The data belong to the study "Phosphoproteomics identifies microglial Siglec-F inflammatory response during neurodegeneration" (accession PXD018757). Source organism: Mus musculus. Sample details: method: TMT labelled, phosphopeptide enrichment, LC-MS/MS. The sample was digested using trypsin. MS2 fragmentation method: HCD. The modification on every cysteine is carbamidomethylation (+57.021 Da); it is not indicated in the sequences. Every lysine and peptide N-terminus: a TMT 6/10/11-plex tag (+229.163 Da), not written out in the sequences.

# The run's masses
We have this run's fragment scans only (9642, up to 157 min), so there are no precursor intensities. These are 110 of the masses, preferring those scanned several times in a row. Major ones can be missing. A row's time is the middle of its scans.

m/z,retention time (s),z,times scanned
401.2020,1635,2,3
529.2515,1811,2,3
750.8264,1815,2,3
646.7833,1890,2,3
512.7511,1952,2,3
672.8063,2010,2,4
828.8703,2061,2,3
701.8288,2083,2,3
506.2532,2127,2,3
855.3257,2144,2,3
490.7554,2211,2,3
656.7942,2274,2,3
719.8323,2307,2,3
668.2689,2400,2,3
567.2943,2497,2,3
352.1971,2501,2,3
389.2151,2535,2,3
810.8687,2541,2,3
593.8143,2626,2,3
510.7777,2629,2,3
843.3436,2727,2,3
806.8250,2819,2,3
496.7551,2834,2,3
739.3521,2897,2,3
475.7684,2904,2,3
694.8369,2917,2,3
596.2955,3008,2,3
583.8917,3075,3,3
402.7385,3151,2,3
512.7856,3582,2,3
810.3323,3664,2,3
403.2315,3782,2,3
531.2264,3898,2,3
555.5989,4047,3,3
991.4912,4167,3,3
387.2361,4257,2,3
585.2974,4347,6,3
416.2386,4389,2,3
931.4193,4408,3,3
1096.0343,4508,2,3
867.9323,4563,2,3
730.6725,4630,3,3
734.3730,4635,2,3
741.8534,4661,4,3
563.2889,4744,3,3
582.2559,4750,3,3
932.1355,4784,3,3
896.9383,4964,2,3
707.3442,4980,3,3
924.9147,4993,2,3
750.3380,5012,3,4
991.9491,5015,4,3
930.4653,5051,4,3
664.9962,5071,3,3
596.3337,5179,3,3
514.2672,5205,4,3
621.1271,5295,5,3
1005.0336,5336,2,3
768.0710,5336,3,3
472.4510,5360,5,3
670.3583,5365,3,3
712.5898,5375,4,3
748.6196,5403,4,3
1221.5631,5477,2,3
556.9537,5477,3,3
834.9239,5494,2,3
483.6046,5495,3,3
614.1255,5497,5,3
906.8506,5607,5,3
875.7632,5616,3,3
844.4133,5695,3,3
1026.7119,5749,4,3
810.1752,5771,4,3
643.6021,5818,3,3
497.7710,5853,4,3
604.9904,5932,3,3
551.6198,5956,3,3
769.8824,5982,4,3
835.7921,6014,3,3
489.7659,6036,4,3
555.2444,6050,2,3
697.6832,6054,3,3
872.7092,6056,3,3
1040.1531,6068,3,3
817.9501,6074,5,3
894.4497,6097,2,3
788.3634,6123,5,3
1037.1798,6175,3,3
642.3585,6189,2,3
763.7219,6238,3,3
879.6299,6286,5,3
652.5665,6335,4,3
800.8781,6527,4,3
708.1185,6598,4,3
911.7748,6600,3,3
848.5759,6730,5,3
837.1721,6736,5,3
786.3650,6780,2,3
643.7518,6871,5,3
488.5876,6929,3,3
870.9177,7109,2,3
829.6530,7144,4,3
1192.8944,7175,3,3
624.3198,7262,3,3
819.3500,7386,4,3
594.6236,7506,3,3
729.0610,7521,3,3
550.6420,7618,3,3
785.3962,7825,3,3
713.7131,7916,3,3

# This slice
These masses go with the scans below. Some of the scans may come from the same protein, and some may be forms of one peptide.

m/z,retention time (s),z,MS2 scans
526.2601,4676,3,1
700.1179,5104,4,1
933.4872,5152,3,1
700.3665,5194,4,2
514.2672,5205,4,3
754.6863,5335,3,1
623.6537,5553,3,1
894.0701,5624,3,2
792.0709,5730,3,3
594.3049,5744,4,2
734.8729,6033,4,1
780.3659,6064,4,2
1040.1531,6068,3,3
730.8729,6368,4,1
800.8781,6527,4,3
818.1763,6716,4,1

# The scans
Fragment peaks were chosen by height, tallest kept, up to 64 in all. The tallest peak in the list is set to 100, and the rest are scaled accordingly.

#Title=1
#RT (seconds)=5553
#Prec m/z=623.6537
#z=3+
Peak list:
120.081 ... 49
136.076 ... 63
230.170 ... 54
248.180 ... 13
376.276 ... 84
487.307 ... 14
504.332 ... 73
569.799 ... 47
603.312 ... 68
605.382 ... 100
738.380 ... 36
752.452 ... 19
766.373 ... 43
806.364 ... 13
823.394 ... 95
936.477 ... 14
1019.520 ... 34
Candidate: VCNYGLT[Phospho]FTQK
Est. probability: 99%
Not ruled out: none found
Protein: Non-selective voltage-gated ion channel VDAC3 (Vdac3, Q60931)
Peaks accounted for:
  376.276 y1
  504.332 y2
  605.382 y3
  752.452 y4
  603.312 b3
  766.373 b4
  823.394 b5
  936.477 b6
  487.307 y2-17
  806.364 b5-17
  1019.520 b7-98
  738.380 a4
  120.081 imm F
  136.076 imm Y
  230.170 tag ion

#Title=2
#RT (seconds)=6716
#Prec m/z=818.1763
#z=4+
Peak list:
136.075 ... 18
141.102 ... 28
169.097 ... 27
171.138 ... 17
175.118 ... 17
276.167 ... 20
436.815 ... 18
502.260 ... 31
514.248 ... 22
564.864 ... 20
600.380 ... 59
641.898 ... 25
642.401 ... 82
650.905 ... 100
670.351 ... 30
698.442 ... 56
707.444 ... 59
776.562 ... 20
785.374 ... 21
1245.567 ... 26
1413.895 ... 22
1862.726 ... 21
Candidate: YKPAPLATLPSTLDPAEYDVS[Phospho]PETR
Est. probability: 90%
Not ruled out: none found
Protein: NADH dehydrogenase [ubiquinone] 1 beta subcomplex subunit 4 (Ndufb4, Q9CQC7)
Peaks accounted for:
  175.118 y1
  276.167 y2
  502.260 y4
  564.864 b6^2
  600.380 b7^2
  650.905 b8^2
  1413.895 b9
  707.444 b9^2
  670.351 y6-98
  785.374 y7-98
  1245.567 y11-98
  641.898 b8-18^2
  642.401 b8-17^2
  698.442 b9-18^2
  141.102 int. PA-28
  169.097 int. PA
  514.248 int. PSTLD
  136.075 imm Y

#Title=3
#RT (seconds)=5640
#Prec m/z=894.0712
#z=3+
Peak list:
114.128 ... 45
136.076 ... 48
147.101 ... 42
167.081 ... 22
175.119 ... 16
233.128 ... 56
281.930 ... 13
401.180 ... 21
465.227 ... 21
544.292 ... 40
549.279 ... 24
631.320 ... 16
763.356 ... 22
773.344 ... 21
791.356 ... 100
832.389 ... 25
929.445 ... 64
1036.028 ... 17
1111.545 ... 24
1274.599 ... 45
Candidate: QADSCPYGTVYLS[Phospho]PPADTSWR
Est. probability: 90%
Not ruled out: none found
Protein: CREB-regulated transcription coactivator 1 (Crtc1, Q68ED7)
Peaks accounted for:
  175.119 y1
  549.279 y4
  832.389 y7
  929.445 y8
  465.227 y8^2
  544.292 b3
  631.320 b4
  791.356 b5
  1111.545 y10-98
  773.344 b5-18
  763.356 a5
  136.076 imm Y

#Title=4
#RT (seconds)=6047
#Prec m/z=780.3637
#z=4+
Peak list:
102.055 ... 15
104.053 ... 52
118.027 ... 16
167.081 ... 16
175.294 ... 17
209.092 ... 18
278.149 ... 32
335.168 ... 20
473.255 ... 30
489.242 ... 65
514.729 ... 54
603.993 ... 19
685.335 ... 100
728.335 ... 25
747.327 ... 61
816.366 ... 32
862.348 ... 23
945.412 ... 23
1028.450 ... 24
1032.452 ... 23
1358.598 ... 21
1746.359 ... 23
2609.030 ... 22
Candidate: GGEPDMET[Phospho]LILTPPPGTAGLDEEGEAGR
Est. probability: 65%
Not ruled out: GGEPDMETLILT[Phospho]PPPGTAGLDEEGEAGR [25%]
The peaks do not settle the modification site.
Protein: Apical junction component 1 homolog (Ajm1, A2AJA9)
Peaks accounted for (top candidate):
  489.242 y5
  747.327 y7
  862.348 y8
  1032.452 y10
  1358.598 y14
  728.335 y15^2
  473.255 b3
  685.335 b5
  816.366 b6
  945.412 b7
  1028.450 b8-98
  102.055 imm E
  104.053 imm M

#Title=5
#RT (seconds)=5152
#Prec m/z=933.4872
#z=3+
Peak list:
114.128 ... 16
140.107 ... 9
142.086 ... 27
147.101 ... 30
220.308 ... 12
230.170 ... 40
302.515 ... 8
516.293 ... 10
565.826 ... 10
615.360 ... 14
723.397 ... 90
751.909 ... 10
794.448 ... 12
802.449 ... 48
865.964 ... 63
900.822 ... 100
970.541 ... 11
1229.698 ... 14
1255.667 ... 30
Candidate: EEEKGVVTNGLDVS[Phospho]PAEEK at M+1
Est. probability: 90%
Not ruled out: none found
Protein: Neurofilament medium polypeptide (Nefm, P08553)
Peaks accounted for:
  802.449 y5
  516.293 b5^2
  565.826 b6^2
  615.360 b7^2
  970.541 y7-98
  1255.667 y10-98
  230.170 tag ion

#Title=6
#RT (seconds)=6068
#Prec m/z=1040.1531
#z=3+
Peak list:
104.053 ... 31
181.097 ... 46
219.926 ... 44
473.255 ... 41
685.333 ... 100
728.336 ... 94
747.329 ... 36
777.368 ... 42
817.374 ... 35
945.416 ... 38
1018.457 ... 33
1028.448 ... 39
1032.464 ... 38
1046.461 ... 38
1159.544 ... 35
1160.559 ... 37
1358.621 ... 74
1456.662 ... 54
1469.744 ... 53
Candidate: GGEPDMETLILT[Phospho]PPPGTAGLDEEGEAGR
Est. probability: 90%
Not ruled out: none found
Protein: Apical junction component 1 homolog (Ajm1, A2AJA9)
Peaks accounted for:
  747.329 y7
  1032.464 y10
  1358.621 y14
  728.336 y15^2
  473.255 b3
  685.333 b5
  945.416 b7
  1046.461 b8
  1159.544 b9
  1028.448 b8-18
  104.053 imm M

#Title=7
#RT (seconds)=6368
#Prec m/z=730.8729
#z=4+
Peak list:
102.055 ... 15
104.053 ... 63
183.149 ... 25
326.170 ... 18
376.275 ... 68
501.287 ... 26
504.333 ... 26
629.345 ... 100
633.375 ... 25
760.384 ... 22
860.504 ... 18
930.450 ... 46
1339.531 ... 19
Candidate: AAEQMS[Phospho]TLPIDAPSPLENLEQK
Est. probability: 50%
Not ruled out: AAEQMSTLPIDAPS[Phospho]PLENLEQK [25%]; AAEQMST[Phospho]LPIDAPSPLENLEQK [15%]
The peaks do not settle the modification site.
Protein: Microtubule-associated protein 4 (Map4, P27546)
Peaks accounted for (top candidate):
  376.275 y1
  504.333 y2
  633.375 y3
  860.504 y5
  501.287 b3
  629.345 b4
  760.384 b5
  930.450 b7-98
  326.170 int. PID
  102.055 imm E
  104.053 imm M

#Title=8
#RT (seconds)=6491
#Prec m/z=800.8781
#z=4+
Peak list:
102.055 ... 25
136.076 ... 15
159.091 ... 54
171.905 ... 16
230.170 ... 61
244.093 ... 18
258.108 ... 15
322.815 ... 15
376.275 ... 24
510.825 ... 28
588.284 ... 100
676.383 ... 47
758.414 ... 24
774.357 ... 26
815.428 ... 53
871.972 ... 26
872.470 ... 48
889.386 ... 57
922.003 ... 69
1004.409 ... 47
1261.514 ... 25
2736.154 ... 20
Candidate: ADGDWDDQEVLDYFS[Phospho]DKESAK
Est. probability: 90%
Not ruled out: ADGDWDDQEVLDYFSDKES[Phospho]AK [5%]
The peaks do not settle the modification site.
Protein: Bcl-2-associated transcription factor 1 (Bclaf1, Q8K019)
Peaks accounted for (top candidate):
  376.275 y1
  510.825 y5^2
  588.284 b4
  774.357 b5
  889.386 b6
  1004.409 b7
  1261.514 b9
  676.383 y8-98^2
  815.428 y10-98^2
  871.972 y11-98^2
  2736.154 b19-18
  244.093 int. DQ
  258.108 int. QE
  102.055 imm E
  136.076 imm Y
  159.091 imm W
  230.170 tag ion
  872.470 y11-98^2 13C

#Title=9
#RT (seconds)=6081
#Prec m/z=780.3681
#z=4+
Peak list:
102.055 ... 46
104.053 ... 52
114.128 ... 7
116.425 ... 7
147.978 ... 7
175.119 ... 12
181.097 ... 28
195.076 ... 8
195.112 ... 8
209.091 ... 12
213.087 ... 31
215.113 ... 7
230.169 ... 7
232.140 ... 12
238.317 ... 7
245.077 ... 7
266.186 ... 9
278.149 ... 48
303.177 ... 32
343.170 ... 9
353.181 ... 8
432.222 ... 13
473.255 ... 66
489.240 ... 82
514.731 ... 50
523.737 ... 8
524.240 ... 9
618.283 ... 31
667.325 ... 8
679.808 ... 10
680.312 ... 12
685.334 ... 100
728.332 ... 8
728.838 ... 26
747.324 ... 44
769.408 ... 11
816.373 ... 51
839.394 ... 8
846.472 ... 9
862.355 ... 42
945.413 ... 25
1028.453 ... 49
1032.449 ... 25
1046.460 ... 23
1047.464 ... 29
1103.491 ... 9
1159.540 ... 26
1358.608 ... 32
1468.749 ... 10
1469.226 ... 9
The same neutral mass as scan 6, in a different charge state and at about the same time. Shared peaks include that scan's b5, b7, b8, b9, y7, y10, y14 and y15^2.
Candidate: GGEPDMETLILT[Phospho]PPPGTAGLDEEGEAGR
Est. probability: 99%
Not ruled out: none found
Protein: Apical junction component 1 homolog (Ajm1, A2AJA9)
Peaks accounted for:
  175.119 y1
  232.140 y2
  303.177 y3
  432.222 y4
  489.240 y5
  618.283 y6
  747.324 y7
  862.355 y8
  1032.449 y10
  1103.491 y11
  1358.608 y14
  679.808 y14^2
  728.332 y15^2
  473.255 b3
  685.334 b5
  816.373 b6
  945.413 b7
  1046.460 b8
  1159.540 b9
  215.113 y2-17
  667.325 b5-18
  1028.453 b8-18
  1468.749 b12-98
  195.112 int. PP
  213.087 int. PD
  245.077 int. DE
  353.181 int. PPGT
  102.055 imm E
  104.053 imm M
  230.169 tag ion
  680.312 y14^2 13C
  1047.464 b8 13C

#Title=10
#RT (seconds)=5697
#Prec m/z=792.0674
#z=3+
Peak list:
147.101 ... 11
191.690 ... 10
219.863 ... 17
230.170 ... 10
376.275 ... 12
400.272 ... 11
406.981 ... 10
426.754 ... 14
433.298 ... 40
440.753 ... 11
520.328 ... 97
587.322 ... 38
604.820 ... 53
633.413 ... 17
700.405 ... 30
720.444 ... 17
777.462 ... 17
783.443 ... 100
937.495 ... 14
Candidate: DLELT[Phospho]PTSGTLCGSLSGK
Est. probability: 90%
Not ruled out: none found
Protein: MAGUK p55 subfamily member 2 (Mpp2, Q9WV34)
Peaks accounted for:
  376.275 y1
  433.298 y2
  520.328 y3
  633.413 y4
  720.444 y5
  777.462 y6
  937.495 y7
  587.322 b3
  700.405 b4
  783.443 b5-98
  230.170 tag ion

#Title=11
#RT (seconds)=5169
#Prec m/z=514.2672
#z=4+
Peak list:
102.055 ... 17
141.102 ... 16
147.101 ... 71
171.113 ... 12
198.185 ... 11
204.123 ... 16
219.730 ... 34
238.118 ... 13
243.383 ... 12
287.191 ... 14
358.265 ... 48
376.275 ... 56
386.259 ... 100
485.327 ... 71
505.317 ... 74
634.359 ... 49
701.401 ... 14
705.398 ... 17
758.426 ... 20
Candidate: GVVT[Phospho]N[Deamidated]GLDVSPAEEK
Est. probability: 85%
Not ruled out: none found
Protein: Neurofilament medium polypeptide (Nefm, P08553)
Peaks accounted for:
  376.275 y1
  505.317 y2
  634.359 y3
  705.398 y4
  287.191 b1
  386.259 b2
  485.327 b3
  358.265 a2
  171.113 int. GL
  102.055 imm E

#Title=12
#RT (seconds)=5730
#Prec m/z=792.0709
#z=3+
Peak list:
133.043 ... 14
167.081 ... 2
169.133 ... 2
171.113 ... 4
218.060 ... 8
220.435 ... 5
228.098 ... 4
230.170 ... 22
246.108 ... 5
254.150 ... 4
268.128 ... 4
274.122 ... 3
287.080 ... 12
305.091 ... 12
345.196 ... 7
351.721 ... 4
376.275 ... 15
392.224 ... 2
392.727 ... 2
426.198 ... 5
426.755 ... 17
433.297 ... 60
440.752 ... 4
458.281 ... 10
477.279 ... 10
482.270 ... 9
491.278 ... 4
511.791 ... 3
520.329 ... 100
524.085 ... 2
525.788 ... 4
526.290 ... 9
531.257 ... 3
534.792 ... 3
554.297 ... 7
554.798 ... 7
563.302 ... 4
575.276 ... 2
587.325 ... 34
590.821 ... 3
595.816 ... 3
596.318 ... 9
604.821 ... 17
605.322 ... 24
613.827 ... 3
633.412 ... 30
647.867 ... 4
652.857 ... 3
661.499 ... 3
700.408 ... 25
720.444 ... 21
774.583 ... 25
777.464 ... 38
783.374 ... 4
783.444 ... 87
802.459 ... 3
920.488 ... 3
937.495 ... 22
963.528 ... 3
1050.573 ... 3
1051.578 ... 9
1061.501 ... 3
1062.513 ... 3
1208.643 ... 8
The same precursor as scan 10. Recurring here: that scan's b4, y1, y2, y3, y4, y5, y6 and y7.
Candidate: DLELT[Phospho]PTSGTLCGSLSGK
Est. probability: 99%
Not ruled out: none found
Protein: MAGUK p55 subfamily member 2 (Mpp2, Q9WV34)
Peaks accounted for:
  376.275 y1
  433.297 y2
  520.329 y3
  633.412 y4
  720.444 y5
  777.464 y6
  937.495 y7
  1050.573 y8
  525.788 y8^2
  1208.643 y10
  604.821 y10^2
  345.196 b1
  458.281 b2
  587.325 b3
  700.408 b4
  351.721 y5-18^2
  595.816 y10-18^2
  596.318 y10-17^2
  783.444 b5-98
  1061.501 b7-18
  218.060 int. CG
  228.098 int. TSG-18
  246.108 int. TSG
  274.122 int. LC
  287.080 int. CGS-18
  305.091 int. CGS
  133.043 imm C(cam)
  230.170 tag ion
  605.322 y10^2 13C
  1062.513 b7-18 13C

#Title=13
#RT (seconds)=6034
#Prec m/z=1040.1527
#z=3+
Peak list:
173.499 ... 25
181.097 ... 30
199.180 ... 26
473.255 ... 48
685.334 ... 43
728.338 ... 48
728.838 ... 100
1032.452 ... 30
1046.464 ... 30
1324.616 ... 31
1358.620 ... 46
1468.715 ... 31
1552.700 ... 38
The same precursor as scan 6. Recurring here: scan 6's b3, b5, b8, y10, y14 and y15^2.
Candidate: GGEPDMETLILT[Phospho]PPPGTAGLDEEGEAGR
Est. probability: 80%
Not ruled out: GGEPDMET[Phospho]LILTPPPGTAGLDEEGEAGR [10%]
The peaks do not settle the modification site.
Protein: Apical junction component 1 homolog (Ajm1, A2AJA9)
Peaks accounted for (top candidate):
  1032.452 y10
  1358.620 y14
  728.338 y15^2
  473.255 b3
  685.334 b5
  1046.464 b8

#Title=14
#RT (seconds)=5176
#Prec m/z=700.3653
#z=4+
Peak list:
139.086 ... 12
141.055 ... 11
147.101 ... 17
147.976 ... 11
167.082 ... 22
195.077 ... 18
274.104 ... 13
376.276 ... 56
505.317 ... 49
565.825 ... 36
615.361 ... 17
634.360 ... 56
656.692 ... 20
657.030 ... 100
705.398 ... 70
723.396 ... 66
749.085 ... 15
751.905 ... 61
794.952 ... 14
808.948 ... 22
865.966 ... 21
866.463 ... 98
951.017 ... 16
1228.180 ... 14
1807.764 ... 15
Candidate: EEEKGVVTNGLDVS[Phospho]PAEEK at M+1
Est. probability: 65%
Not ruled out: EEEKGVVT[Phospho]N[Deamidated]GLDVSPAEEK [20%]; EEEKGVVT[Phospho]NGLDVSPAEEK at M+1 [5%]
Protein: Neurofilament medium polypeptide (Nefm, P08553)
Peaks accounted for (top candidate):
  376.276 y1
  505.317 y2
  634.360 y3
  705.398 y4
  565.825 b6^2
  615.361 b7^2

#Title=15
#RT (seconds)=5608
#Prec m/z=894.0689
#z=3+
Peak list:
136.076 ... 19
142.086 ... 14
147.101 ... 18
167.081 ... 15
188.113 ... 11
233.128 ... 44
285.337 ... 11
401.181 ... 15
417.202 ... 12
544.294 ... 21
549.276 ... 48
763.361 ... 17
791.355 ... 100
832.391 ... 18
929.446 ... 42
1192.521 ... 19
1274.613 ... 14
Same precursor as scan 3. Recurring here: scan 3's b3, b5, y4, y7 and y8.
Candidate: QADSCPYGTVYLS[Phospho]PPADTSWR
Est. probability: 85%
Not ruled out: none found
Protein: CREB-regulated transcription coactivator 1 (Crtc1, Q68ED7)
Peaks accounted for:
  549.276 y4
  832.391 y7
  929.446 y8
  544.294 b3
  791.355 b5
  1274.613 y11-98
  1192.521 b9-17
  763.361 a5
  136.076 imm Y

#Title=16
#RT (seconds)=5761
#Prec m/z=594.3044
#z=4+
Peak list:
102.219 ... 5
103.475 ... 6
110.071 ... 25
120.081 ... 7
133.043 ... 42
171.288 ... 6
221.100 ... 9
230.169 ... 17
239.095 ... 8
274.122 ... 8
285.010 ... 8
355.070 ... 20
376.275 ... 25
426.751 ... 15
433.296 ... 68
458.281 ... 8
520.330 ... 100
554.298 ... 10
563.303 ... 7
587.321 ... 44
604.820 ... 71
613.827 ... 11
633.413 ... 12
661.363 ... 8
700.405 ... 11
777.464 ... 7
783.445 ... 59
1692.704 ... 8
Same neutral mass as scan 12, at another charge. Recurring here: that scan's b2, b3, b4, y1, y2, y3, y4 and y6.
Candidate: DLELT[Phospho]PTSGTLCGSLSGK
Est. probability: 90%
Not ruled out: none found
Protein: MAGUK p55 subfamily member 2 (Mpp2, Q9WV34)
Peaks accounted for:
  376.275 y1
  433.296 y2
  520.330 y3
  633.413 y4
  777.464 y6
  458.281 b2
  587.321 b3
  700.405 b4
  783.445 b5-98
  274.122 int. LC
  133.043 imm C(cam)
  230.169 tag ion

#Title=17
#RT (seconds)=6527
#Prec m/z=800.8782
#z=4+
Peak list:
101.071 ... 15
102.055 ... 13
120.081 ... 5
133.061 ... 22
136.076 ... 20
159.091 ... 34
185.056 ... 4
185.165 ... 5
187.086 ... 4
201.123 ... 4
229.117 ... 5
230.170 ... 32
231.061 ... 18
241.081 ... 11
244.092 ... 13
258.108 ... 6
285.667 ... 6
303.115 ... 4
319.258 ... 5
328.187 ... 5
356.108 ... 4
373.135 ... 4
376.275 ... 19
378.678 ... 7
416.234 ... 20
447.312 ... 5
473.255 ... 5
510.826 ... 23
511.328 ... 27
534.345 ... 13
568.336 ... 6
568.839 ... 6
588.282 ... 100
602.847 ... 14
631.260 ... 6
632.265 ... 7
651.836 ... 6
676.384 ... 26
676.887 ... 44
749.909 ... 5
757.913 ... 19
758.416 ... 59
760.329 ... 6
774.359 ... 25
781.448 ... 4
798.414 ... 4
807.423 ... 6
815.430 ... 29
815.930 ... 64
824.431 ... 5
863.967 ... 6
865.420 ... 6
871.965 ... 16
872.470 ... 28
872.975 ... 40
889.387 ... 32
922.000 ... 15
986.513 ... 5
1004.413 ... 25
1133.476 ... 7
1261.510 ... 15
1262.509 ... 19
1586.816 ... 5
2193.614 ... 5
The same precursor as scan 8. The peaks in common include that scan's b4, b5, b6, b7, b9, y1 and y5^2.
Candidate: ADGDWDDQEVLDYFS[Phospho]DKESAK
Est. probability: 99%
Not ruled out: none found
Protein: Bcl-2-associated transcription factor 1 (Bclaf1, Q8K019)
Peaks accounted for:
  376.275 y1
  447.312 y2
  534.345 y3
  510.826 y5^2
  568.336 y6^2
  651.836 y7^2
  416.234 b2
  473.255 b3
  588.282 b4
  774.359 b5
  889.387 b6
  1004.413 b7
  1261.510 b9
  602.847 y7-98^2
  676.384 y8-98^2
  757.913 y9-98^2
  815.430 y10-98^2
  871.965 y11-98^2
  201.123 int. EV-28
  229.117 int. EV
  231.061 int. DD
  244.092 int. DQ
  258.108 int. QE
  328.187 int. VLD
  373.135 int. DQE
  101.071 imm Q
  102.055 imm E
  120.081 imm F
  136.076 imm Y
  159.091 imm W
  230.170 tag ion
  511.328 y5^2 13C
  568.839 y6^2 13C
  872.470 y11-98^2 13C
  872.975 y11-98^2 13C2
  1262.509 b9 13C

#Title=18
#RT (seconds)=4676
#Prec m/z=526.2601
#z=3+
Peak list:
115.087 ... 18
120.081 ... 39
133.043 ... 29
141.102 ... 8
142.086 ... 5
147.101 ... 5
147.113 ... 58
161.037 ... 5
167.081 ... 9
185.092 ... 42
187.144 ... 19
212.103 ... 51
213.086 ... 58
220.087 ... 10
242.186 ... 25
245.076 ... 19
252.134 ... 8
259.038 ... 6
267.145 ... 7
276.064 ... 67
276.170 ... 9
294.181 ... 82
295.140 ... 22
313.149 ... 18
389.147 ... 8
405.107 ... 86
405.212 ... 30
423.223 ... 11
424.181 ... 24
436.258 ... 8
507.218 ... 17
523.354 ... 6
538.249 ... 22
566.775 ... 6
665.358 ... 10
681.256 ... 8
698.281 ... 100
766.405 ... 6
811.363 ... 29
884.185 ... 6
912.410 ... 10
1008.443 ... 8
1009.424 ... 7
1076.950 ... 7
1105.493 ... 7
Candidate: S[Phospho]QAQSTDSSK
Est. probability: 40%
Not ruled out: SQAQS[Phospho]TDSSK [15%]
The peaks do not settle the modification site.
Peaks accounted for (top candidate):
  665.358 y4
  766.405 y5
  811.363 b5
  912.410 b6
  507.218 b2-18
  1009.424 b7-18

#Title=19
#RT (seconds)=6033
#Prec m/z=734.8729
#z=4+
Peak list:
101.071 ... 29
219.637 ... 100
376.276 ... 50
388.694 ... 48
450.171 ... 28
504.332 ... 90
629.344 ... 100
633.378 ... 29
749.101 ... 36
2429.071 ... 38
Candidate: AAEQM[Oxidation]S[Phospho]TLPIDAPSPLENLEQK
Est. probability: 35%
Not ruled out: AAEQM[Oxidation]ST[Phospho]LPIDAPSPLENLEQK [15%]; AAEQM[Oxidation]STLPIDAPS[Phospho]PLENLEQK [10%]
The peaks do not settle the modification site.
Protein: Microtubule-associated protein 4 (Map4, P27546), if the peptide is right
Peaks accounted for (top candidate):
  376.276 y1
  504.332 y2
  633.378 y3
  629.344 b4
  101.071 imm Q

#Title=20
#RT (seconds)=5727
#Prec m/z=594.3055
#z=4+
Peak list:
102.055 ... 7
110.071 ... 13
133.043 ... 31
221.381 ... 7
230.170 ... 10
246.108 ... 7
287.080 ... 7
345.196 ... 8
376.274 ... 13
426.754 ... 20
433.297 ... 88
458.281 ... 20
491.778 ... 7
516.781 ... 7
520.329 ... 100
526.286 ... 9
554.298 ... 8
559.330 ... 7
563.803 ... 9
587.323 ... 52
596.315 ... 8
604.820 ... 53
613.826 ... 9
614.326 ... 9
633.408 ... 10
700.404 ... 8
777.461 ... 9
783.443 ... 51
Same neutral mass as scan 12, in a different charge state and at about the same time. The peaks in common include scan 12's b3, b4, y1, y2, y3, y4, y6 and y10^2.
Candidate: DLELT[Phospho]PTSGTLCGSLSGK
Est. probability: 85%
Not ruled out: DLELTPTS[Phospho]GTLCGSLSGK [5%]
The peaks do not settle the modification site.
Protein: MAGUK p55 subfamily member 2 (Mpp2, Q9WV34)
Peaks accounted for (top candidate):
  376.274 y1
  433.297 y2
  520.329 y3
  633.408 y4
  777.461 y6
  604.820 y10^2
  345.196 b1
  458.281 b2
  587.323 b3
  700.404 b4
  516.781 y8-18^2
  596.315 y10-17^2
  783.443 b5-98
  559.330 a3
  246.108 int. TSG
  102.055 imm E
  133.043 imm C(cam)
  230.170 tag ion

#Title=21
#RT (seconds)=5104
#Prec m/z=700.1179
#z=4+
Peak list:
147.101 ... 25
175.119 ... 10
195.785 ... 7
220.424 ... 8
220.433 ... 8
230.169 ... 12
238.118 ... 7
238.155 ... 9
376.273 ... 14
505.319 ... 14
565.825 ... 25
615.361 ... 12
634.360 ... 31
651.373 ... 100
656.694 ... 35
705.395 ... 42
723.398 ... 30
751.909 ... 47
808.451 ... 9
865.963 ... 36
Against scan 11, the neutral mass is about 743.40 Da heavier. The peaks in common include that scan's y1, y2, y3 and y4.
Candidate: EEEKGVVTNGLDVS[Phospho]PAEEK
Est. probability: 80%
Not ruled out: EEEKGVVT[Phospho]NGLDVSPAEEK [5%]
The peaks do not settle the modification site.
Protein: Neurofilament medium polypeptide (Nefm, P08553)
Peaks accounted for (top candidate):
  376.273 y1
  505.319 y2
  634.360 y3
  705.395 y4
  565.825 b6^2
  615.361 b7^2
  230.169 tag ion

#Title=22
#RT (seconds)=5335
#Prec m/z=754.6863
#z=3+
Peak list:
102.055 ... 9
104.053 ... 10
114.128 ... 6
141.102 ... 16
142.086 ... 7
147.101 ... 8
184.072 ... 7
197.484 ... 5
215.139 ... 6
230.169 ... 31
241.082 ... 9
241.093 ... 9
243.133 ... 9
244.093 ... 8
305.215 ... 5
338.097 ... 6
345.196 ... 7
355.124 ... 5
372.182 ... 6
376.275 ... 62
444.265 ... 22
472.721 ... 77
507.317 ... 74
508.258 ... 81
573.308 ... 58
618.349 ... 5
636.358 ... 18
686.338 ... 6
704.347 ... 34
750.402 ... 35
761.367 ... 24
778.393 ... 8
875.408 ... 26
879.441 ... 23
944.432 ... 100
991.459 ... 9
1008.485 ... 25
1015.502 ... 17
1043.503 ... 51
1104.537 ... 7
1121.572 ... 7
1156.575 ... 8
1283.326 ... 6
Candidate: DVEMGNS[Phospho]VIEENEMK
Est. probability: 99%
Not ruled out: none found
Protein: Excitatory amino acid transporter 1 (Slc1a3, P56564)
Peaks accounted for:
  376.275 y1
  507.317 y2
  636.358 y3
  750.402 y4
  879.441 y5
  1008.485 y6
  1121.572 y7
  345.196 b1
  444.265 b2
  573.308 b3
  704.347 b4
  761.367 b5
  875.408 b6
  618.349 y3-18
  991.459 y6-17
  1104.537 y7-17
  686.338 b4-18
  944.432 b7-98
  1043.503 b8-98
  1156.575 b9-98
  215.139 int. IE-28
  243.133 int. IE
  244.093 int. EN
  102.055 imm E
  104.053 imm M
  230.169 tag ion

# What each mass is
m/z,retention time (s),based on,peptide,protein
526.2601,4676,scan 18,S[Phospho]QAQSTDSSK (only a guess),-
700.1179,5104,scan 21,EEEKGVVTNGLDVS[Phospho]PAEEK (site uncertain),Nefm
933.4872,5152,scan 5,EEEKGVVTNGLDVS[Phospho]PAEEK at M+1,Nefm
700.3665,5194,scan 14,EEEKGVVTNGLDVS[Phospho]PAEEK at M+1 (modification uncertain),Nefm
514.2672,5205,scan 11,GVVT[Phospho]N[Deamidated]GLDVSPAEEK,Nefm
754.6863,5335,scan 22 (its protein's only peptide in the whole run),DVEMGNS[Phospho]VIEENEMK,Slc1a3 (rests on one peptide)
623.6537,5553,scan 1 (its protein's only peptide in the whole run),VCNYGLT[Phospho]FTQK,Vdac3 (rests on one peptide)
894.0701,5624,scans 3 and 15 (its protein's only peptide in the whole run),QADSCPYGTVYLS[Phospho]PPADTSWR,Crtc1 (rests on one peptide)
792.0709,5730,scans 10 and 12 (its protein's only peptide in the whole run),DLELT[Phospho]PTSGTLCGSLSGK,Mpp2 (rests on one peptide)
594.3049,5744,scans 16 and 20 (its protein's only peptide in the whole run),DLELT[Phospho]PTSGTLCGSLSGK,Mpp2 (rests on one peptide)
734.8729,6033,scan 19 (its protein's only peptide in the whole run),AAEQM[Oxidation]S[Phospho]TLPIDAPSPLENLEQK (only a guess),"Map4, if the peptide is right (rests on one peptide)"
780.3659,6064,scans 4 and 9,GGEPDMETLILT[Phospho]PPPGTAGLDEEGEAGR,Ajm1
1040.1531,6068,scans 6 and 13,GGEPDMETLILT[Phospho]PPPGTAGLDEEGEAGR,Ajm1
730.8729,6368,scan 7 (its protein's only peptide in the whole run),AAEQMS[Phospho]TLPIDAPSPLENLEQK (site uncertain),Map4 (rests on one peptide)
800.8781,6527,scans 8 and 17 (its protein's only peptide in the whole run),ADGDWDDQEVLDYFS[Phospho]DKESAK,Bclaf1 (rests on one peptide)
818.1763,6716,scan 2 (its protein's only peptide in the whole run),YKPAPLATLPSTLDPAEYDVS[Phospho]PETR,Ndufb4 (rests on one peptide)

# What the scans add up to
- Scans 5, 11, 14 and 21: 2 peptides of Neurofilament medium polypeptide (Nefm, P08553). These scans cover residues 756-774 of its 848 residues.